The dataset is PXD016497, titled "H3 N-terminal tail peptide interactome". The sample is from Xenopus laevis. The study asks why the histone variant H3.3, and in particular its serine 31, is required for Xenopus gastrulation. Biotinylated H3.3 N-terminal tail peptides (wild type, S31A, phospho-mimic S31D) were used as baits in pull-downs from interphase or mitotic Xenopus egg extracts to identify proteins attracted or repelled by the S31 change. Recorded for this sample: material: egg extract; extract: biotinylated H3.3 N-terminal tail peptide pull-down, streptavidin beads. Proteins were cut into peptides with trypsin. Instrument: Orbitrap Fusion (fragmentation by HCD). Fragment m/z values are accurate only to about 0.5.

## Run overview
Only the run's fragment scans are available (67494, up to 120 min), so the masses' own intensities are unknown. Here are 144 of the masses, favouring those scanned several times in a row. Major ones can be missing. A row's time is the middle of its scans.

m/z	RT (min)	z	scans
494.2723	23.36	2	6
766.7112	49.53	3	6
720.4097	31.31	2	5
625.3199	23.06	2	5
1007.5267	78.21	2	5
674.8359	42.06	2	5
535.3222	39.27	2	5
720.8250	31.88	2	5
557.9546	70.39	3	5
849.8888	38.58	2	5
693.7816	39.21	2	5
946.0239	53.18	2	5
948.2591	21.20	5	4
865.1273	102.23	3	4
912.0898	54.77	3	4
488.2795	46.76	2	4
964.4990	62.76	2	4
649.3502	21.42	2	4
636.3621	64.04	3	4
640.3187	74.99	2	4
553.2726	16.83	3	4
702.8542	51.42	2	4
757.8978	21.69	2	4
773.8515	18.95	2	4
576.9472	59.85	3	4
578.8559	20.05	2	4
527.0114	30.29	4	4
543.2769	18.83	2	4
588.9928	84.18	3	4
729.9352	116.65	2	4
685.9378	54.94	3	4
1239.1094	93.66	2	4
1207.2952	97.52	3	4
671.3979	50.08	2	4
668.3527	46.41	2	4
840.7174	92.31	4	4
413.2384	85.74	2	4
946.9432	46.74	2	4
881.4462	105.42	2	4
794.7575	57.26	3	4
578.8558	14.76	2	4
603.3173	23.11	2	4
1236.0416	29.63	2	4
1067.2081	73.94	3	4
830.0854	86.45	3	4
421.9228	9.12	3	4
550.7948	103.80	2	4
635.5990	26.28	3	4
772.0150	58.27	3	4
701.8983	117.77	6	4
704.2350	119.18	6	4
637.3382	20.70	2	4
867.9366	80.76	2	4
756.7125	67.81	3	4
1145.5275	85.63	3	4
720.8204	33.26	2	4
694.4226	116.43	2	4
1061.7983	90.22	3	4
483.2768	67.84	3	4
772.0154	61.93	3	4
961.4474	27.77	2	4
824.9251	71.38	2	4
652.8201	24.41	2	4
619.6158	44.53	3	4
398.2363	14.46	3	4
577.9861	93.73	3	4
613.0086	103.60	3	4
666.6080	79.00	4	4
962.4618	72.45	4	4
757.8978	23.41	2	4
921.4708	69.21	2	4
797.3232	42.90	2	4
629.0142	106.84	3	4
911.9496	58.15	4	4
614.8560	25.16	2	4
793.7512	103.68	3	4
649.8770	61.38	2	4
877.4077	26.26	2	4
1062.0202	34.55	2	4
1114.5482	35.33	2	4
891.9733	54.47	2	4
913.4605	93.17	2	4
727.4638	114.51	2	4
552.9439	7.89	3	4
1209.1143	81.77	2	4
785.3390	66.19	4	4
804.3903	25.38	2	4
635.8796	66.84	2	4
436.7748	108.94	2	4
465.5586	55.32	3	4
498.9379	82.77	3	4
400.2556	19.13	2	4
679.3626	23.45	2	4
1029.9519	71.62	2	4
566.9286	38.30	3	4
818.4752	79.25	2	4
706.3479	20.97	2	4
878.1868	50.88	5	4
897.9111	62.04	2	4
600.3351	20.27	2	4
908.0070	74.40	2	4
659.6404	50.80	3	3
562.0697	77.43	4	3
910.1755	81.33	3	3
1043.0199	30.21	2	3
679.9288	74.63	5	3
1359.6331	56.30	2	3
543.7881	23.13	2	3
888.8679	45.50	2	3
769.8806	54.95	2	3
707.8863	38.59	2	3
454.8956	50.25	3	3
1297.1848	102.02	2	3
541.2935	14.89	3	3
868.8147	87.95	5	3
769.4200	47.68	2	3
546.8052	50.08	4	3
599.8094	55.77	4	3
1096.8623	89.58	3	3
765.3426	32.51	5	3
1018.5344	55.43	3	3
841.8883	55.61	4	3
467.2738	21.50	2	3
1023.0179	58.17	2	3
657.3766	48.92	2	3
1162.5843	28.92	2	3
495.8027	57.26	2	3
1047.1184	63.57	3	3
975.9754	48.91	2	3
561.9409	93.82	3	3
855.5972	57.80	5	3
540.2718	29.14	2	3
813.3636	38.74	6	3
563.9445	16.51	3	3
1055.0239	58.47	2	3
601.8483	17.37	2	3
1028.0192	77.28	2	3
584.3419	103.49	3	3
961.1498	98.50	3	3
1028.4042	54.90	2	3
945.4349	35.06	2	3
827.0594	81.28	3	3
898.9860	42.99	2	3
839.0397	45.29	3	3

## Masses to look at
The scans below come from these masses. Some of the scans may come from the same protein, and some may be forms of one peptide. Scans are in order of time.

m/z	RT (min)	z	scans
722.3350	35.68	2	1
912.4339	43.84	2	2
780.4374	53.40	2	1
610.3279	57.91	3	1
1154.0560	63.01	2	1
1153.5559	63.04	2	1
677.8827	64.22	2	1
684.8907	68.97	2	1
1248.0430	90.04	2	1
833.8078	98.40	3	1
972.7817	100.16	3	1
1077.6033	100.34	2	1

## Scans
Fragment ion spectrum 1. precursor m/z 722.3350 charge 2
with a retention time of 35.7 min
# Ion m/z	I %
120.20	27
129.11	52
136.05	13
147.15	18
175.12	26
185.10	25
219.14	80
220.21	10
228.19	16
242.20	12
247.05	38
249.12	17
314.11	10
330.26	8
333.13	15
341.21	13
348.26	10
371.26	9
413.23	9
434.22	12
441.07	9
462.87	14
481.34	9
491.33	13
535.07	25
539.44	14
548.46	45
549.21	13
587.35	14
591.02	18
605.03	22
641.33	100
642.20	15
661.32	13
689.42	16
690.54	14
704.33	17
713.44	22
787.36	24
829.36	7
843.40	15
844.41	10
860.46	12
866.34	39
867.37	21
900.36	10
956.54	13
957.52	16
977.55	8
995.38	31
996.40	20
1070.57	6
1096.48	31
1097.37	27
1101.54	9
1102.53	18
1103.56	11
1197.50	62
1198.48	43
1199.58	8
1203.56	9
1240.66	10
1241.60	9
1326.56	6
Interpreted peaks: 147.15: y1 +K; 333.13: y2 +W; 434.22: y3 +T; 866.34: y7; 995.38: y8 +E; 1096.48: y9 +T; 548.46: y9(2+); 1197.50: y10 +T; 247.05: b2 +VF; 348.26: b3 +T; 129.11: y1-H2O; 977.55: y8-H2O; 1326.56: y11-H2O; 219.14: a2; 713.44: p-H2O(2+); 867.37: y7 iso1; 996.40: y8 iso1; 1097.37: y9 iso1; 1198.48: y10 iso1
Call: VFTTESEDTTWK - 99%

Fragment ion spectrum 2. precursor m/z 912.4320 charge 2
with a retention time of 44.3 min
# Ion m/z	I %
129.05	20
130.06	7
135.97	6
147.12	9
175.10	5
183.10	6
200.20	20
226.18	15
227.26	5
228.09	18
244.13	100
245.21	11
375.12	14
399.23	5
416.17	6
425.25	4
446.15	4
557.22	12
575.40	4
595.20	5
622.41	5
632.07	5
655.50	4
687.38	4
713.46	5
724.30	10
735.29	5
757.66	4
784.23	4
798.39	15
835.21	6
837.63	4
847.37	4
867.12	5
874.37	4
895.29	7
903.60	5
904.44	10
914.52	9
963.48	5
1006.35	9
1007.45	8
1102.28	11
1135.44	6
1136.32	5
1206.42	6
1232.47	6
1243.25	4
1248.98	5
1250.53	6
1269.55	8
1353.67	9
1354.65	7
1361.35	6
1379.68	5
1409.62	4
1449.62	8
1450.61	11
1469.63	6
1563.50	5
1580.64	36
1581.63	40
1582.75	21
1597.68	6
Interpreted peaks: 147.12: y1 +K; 244.13: y2 +P; 416.17: y4 +GD; 687.38: y6 +RD; 963.48: y8 +LY; 1449.62: y13; 228.09: b2 +NL; 375.12: b3 +F; 446.15: b4 +A; 1580.64: b14; 129.05: y1-H2O; 226.18: y2-H2O; 399.23: y4-NH3; 1232.47: y11-NH3; 557.22: b5-H2O; 724.30: b13-H2O(2+); 200.20: a2; 903.60: p-H2O(2+); 135.97: Y immonium; 1581.63: b14 iso1
Call: NLFAEGNDLYRDGDPK - 99%

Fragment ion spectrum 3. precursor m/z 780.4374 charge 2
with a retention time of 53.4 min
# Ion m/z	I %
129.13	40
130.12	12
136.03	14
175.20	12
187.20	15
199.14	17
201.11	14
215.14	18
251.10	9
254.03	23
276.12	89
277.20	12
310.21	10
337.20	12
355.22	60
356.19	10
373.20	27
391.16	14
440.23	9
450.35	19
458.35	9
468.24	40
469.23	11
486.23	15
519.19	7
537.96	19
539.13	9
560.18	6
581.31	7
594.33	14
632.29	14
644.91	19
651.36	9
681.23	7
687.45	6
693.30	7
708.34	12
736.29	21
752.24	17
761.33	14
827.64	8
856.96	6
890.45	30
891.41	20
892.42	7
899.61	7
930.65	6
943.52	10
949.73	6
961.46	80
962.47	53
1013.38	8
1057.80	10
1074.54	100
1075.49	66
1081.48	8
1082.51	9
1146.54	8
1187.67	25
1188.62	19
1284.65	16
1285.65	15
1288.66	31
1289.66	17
Interpreted peaks: 175.20: y1 +R; 276.12: y2 +T; 391.16: y3 +D; 519.19: y4 +K; 632.29: y5 +I; 761.33: y6 +E; 890.45: y7 +E; 961.46: y8 +A; 1074.54: y9 +I; 537.96: y9(2+); 1187.67: y10 +I; 594.33: y10(2+); 1288.66: y11 +T; 644.91: y11(2+); 373.20: b4; 486.23: b5 +I; 1284.65: b12; 254.03: b3-H2O; 355.22: b4-H2O; 468.24: b5-H2O; 581.31: b6-H2O; 458.35: a5; 356.19: b4-H2O iso1; 469.23: b5-H2O iso1; 891.41: y7 iso1; 962.47: y8 iso1; 1075.49: y9 iso1; 1188.62: y10 iso1; 1285.65: b12 iso1; 1289.66: y11 iso1
Call: GTITIIAEEIKDTR - 99%

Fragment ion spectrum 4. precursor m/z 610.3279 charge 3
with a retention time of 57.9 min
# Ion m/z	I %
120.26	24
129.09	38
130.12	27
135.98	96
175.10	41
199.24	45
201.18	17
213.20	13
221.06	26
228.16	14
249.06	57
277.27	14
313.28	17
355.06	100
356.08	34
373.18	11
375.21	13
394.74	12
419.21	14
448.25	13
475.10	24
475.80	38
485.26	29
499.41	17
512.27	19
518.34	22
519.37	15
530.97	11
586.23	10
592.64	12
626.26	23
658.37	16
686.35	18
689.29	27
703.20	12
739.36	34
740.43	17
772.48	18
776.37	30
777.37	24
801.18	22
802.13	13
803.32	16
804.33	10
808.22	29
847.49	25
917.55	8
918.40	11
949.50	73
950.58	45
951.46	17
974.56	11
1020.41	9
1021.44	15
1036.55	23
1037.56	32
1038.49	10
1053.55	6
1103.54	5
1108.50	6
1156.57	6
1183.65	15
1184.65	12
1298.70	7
Interpreted peaks: 175.10: y1 +R; 375.21: y3 +VT; 512.27: y4 +H; 626.26: y5 +N; 739.36: y6 +I; 949.50: y8 +PI; 475.10: y8(2+); 1036.55: y9 +S; 1183.65: y10 +F; 499.41: y13(3+) +PTN; 249.06: a2; 135.98: Y immonium; 740.43: y6 iso1; 950.58: y8 iso1; 1184.65: y10 iso1
Call: LYGPTNFSPIINHVTR - 99%

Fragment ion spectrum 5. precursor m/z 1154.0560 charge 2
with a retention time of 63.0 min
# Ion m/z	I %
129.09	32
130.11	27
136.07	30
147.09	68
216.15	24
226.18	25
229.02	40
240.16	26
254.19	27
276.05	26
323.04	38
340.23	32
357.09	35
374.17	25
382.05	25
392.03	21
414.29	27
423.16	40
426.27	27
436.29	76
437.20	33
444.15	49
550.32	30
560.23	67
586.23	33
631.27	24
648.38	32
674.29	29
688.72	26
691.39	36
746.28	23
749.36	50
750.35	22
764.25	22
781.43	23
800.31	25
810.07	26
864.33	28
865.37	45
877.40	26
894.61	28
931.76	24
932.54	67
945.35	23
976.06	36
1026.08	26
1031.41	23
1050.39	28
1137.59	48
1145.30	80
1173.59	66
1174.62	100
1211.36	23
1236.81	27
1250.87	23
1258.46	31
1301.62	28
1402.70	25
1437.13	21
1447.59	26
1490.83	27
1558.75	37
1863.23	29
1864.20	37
Interpreted peaks: 147.09: y1 +K; 276.05: y2 +E; 423.16: y3 +F; 586.23: y4 +Y; 749.36: y5 +Y; 864.33: y6 +D; 1173.59: y9 +PIV; 1301.62: y10 +K; 1402.70: y11 +T; 229.02: b2 +NN; 357.09: b3 +Q; 444.15: b4 +S; 129.09: y1-H2O; 945.35: y7-H2O; 810.07: y13-H2O(2+); 426.27: b4-H2O; 800.31: b7-NH3; 136.07: Y immonium; 750.35: y5 iso1
Call: NNQSPEFSTKPIVDYYFEK as its M+1 isotope - 99%

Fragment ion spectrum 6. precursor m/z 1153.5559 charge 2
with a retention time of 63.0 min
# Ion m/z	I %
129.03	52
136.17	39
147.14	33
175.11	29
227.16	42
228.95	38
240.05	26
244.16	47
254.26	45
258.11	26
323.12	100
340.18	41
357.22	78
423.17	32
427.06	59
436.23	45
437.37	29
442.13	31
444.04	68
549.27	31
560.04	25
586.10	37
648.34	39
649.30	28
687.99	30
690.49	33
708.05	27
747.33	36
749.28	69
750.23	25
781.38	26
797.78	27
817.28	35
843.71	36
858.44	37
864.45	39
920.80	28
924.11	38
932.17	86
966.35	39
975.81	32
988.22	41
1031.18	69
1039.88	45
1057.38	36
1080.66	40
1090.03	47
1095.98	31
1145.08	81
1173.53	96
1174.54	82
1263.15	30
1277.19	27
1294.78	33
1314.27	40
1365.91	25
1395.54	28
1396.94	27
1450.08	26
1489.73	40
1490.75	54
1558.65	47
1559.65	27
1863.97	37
Interpreted peaks: 147.14: y1 +K; 423.17: y3 +FE; 586.10: y4 +Y; 749.28: y5 +Y; 864.45: y6 +D; 1173.53: y9 +PIV; 1489.73: y12 +STK; 932.17: y15(2+) +PEF; 228.95: b2 +NN; 357.22: b3 +Q; 444.04: b4 +S; 817.28: b7 +PEF; 1080.66: b18(2+); 129.03: y1-H2O; 258.11: y2-H2O; 340.18: b3-NH3; 136.17: Y immonium; 750.23: y5 iso1; 1174.54: y9 iso1
Call: NNQSPEFSTKPIVDYYFEK - 99%

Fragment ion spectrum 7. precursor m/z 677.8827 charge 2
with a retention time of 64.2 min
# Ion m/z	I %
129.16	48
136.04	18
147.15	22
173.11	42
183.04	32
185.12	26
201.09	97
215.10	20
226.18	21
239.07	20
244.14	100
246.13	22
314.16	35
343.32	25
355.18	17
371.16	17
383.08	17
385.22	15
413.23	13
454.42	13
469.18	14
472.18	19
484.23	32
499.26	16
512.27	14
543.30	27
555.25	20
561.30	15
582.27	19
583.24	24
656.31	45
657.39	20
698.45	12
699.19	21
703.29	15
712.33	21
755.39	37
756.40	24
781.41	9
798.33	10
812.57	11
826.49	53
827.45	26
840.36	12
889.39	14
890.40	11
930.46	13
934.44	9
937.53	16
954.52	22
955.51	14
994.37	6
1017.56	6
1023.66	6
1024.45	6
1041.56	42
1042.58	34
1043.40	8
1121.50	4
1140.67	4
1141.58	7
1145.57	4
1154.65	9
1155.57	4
Interpreted peaks: 147.15: y1 +K; 244.14: y2 +P; 343.32: y3 +V; 472.18: y4 +E; 543.30: y5 +A; 656.31: y6 +L; 755.39: y7 +V; 826.49: y8 +A; 954.52: y9 +Q; 1041.56: y10 +S; 1154.65: y11 +L; 201.09: b2 +EA; 314.16: b3 +L; 812.57: b8; 129.16: y1-H2O; 226.18: y2-H2O; 937.53: y9-NH3; 1023.66: y10-H2O; 183.04: b2-H2O; 383.08: b4-H2O; 582.27: b6-H2O; 583.24: b6-NH3; 994.37: b10-H2O; 173.11: a2; 512.27: b5-NH3 or y10-H2O(2+); 657.39: y6 iso1; 756.40: y7 iso1; 827.45: y8 iso1; 955.51: y9 iso1; 1042.58: y10 iso1; 1155.57: y11 iso1
Call: EALSQAVLAEVPK - 99%

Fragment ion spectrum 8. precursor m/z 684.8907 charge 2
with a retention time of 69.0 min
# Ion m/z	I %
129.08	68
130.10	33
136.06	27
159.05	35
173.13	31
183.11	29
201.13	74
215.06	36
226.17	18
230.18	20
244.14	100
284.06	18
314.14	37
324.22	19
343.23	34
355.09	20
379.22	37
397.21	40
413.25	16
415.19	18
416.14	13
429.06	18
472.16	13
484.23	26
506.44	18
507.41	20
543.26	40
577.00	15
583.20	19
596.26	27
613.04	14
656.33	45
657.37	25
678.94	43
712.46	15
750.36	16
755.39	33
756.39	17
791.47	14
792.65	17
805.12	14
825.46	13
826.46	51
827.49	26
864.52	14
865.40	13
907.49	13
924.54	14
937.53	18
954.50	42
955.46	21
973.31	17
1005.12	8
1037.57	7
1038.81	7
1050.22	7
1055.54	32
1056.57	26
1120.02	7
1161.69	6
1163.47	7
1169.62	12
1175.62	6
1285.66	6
Interpreted peaks: 244.14: y2 +PK; 343.23: y3 +V; 472.16: y4 +E; 656.33: y6 +LA; 755.39: y7 +V; 826.46: y8 +A; 954.50: y9 +Q; 1055.54: y10 +T; 201.13: b2 +EA; 314.14: b3 +L; 415.19: b4 +T; 129.08: y1-H2O; 226.17: y2-H2O; 937.53: y9-NH3; 1037.57: y10-H2O; 183.11: b2-H2O; 397.21: b4-H2O; 596.26: b6-H2O; 173.13: a2; 543.26: y5 or b5; 657.37: y6 iso1; 756.39: y7 iso1; 827.49: y8 iso1; 955.46: y9 iso1; 1056.57: y10 iso1
Call: EALTQAVLAEVPK - 99%

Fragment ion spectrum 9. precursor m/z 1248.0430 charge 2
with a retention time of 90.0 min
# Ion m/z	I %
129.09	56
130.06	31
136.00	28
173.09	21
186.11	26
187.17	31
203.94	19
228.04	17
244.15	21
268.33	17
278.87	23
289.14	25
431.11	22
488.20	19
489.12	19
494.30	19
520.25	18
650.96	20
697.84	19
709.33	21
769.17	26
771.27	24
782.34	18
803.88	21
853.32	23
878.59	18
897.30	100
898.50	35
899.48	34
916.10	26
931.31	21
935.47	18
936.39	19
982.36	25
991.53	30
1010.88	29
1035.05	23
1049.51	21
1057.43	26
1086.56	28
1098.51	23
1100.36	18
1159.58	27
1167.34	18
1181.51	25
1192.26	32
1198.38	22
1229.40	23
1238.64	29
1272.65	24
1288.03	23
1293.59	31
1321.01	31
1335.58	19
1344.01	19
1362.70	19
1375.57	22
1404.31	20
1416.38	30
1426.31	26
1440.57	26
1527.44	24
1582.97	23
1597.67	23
Interpreted peaks: 289.14: y3 +AAK; 769.17: y7; 897.30: y9 +GA; 1238.64: y12 +DLI; 1440.57: y14 +DS; 1527.44: y15 +S; 1198.38: y23(2+); 187.17: b2 +VS; 488.20: b5 +VSD; 129.09: y1-H2O; 1597.67: y16-NH3; 853.32: a8; 136.00: Y immonium; 898.50: y9 iso1
Call: VSVSDYDDSSDSDLIGAFECTAAK - 90%

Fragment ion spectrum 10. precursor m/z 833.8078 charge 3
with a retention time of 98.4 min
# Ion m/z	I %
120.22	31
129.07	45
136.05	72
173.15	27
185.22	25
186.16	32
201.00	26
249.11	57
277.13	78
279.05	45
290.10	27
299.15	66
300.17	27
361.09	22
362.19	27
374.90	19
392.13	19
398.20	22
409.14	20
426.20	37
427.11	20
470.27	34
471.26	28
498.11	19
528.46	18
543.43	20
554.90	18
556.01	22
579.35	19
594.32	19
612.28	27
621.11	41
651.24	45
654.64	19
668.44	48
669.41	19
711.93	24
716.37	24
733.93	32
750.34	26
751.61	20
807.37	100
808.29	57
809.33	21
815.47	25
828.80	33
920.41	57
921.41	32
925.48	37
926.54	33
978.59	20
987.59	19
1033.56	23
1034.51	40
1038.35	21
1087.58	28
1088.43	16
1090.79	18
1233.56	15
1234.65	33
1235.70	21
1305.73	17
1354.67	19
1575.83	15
Interpreted peaks: 409.14: y3 +DFK; 594.32: y5 +NA; 651.24: y6 +G; 750.34: y7 +V; 807.37: y8 +G; 920.41: y9 +I; 1033.56: y10 +I; 987.59: y19(2+); 186.16: b2 +NA; 299.15: b3 +I; 398.20: b4 +V; 925.48: b9; 621.11: b12(2+) +PMS; 733.93: b14(2+) +II; 129.07: y1-H2O; 277.13: y2-NH3; 392.13: y3-NH3; 978.59: y19-H2O(2+); 579.35: b6-H2O; 668.44: b13-H2O(2+); 612.28: b12-NH3(2+) or b12-H2O(2+); 120.22: F immonium; 808.29: y8 iso1; 921.41: y9 iso1
Call: NAIVQASKLPMSIIIIGVGNADFK - 99%

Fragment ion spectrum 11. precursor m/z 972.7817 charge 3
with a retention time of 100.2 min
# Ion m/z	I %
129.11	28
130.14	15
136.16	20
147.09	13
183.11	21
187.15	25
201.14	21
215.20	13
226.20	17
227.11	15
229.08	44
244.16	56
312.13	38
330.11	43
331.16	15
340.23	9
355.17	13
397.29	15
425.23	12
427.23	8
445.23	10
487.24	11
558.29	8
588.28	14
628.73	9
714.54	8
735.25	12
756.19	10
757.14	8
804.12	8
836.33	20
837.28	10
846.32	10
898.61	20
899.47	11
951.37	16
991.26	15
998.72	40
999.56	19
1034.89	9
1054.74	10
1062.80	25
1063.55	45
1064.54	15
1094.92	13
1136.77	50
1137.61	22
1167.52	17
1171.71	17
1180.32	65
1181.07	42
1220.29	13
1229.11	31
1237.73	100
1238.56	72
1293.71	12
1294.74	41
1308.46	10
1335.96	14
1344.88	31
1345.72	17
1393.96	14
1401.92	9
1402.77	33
Interpreted peaks: 147.09: y1 +K; 244.16: y2 +P; 187.15: y3(2+) +E; 487.24: y4 +N; 588.28: y5 +T; 735.25: y6 +F; 836.33: y7 +T; 951.37: y8 +D; 1167.52: y10 +CL; 756.19: y13(2+) +PMD; 898.61: y15(2+) +RE; 998.72: y17(2+) +SI; 1062.80: y18(2+) +E; 1136.77: y19(2+) +F; 1180.32: y20(2+) +S; 1237.73: y21(2+) +D; 1344.88: y23(2+) +TL; 1401.92: y24(2+) +D; 229.08: b2 +LD; 330.11: b3 +T; 558.29: b5 +LD; 129.11: y1-H2O; 226.20: y2-H2O; 355.17: y3-H2O; 312.13: b3-H2O; 425.23: b4-H2O; 201.14: a2; 837.28: y7 iso1
Call: LDTLDSFESIREPMDCLDTFTNEPK - 99%

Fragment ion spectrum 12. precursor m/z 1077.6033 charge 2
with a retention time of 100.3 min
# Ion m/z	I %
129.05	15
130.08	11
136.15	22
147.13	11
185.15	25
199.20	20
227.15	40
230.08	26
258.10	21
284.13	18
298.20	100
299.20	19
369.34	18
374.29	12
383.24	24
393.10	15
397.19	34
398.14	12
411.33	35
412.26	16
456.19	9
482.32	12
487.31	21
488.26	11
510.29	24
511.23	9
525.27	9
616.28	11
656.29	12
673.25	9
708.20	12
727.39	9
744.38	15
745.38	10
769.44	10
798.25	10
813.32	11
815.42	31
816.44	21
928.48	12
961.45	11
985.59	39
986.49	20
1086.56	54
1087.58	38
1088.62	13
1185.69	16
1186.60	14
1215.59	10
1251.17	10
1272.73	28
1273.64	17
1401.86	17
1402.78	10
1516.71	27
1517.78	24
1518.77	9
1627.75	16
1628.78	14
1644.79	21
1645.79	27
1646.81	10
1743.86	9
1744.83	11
Interpreted peaks: 147.13: y1 +K; 374.29: y3 +VQ; 487.31: y4 +L; 616.28: y5 +E; 744.38: y6 +Q; 815.42: y7 +A; 928.48: y8 +L; 985.59: y9 +G; 1086.56: y10 +T; 1185.69: y11 +V; 1272.73: y12 +S; 1401.86: y13 +E; 1516.71: y14 +D; 1644.79: y15 +Q; 1743.86: y16 +V; 227.15: b2 +LL; 298.20: b3 +A; 411.33: b4 +L; 510.29: b5 +V; 129.05: y1-H2O; 258.10: y2-NH3; 727.39: y6-NH3; 1627.75: y15-NH3; 199.20: a2; 383.24: a4; 482.32: a5; 511.23: b5 iso1; 986.49: y9 iso1; 1087.58: y10 iso1; 1186.60: y11 iso1; 1273.64: y12 iso1; 1402.78: y13 iso1; 1517.78: y14 iso1; 1628.78: y15-NH3 iso1; 1744.83: y16 iso1
Call: LLALVQDESVTGLAQELVQK - 99%

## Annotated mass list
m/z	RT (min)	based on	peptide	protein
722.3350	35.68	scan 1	VFTTESEDTTWK	zc3h7b.L
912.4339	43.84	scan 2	NLFAEGNDLYRDGDPK	zc3h7b.L
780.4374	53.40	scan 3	GTITIIAEEIKDTR	cpne1.S
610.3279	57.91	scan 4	LYGPTNFSPIINHVTR	cpne1.S
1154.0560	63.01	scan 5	NNQSPEFSTKPIVDYYFEK as its M+1 isotope	cpne1.S
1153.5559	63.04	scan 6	NNQSPEFSTKPIVDYYFEK	cpne1.S
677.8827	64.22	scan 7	EALSQAVLAEVPK	a variant or close relative of cpne1.S
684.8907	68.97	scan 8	EALTQAVLAEVPK	cpne1.S
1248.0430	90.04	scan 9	VSVSDYDDSSDSDLIGAFECTAAK	a variant or close relative of cpne1.S
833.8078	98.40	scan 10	NAIVQASKLPMSIIIIGVGNADFK	cpne1.S
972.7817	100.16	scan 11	LDTLDSFESIREPMDCLDTFTNEPK	zc3h7b.L
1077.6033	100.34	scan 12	LLALVQDESVTGLAQELVQK	a variant or close relative of zc3h7b.L

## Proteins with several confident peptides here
- Scans 1, 2, 11 and 12: 4 peptides of MGC80522 protein (zc3h7b.L, Q6DCZ5) or of its close relatives.
- Scans 3, 4, 5, 6, 7, 8, 9 and 10: 7 peptides of Copine-3 (cpne1.S, Q6INK1) or of its close relatives.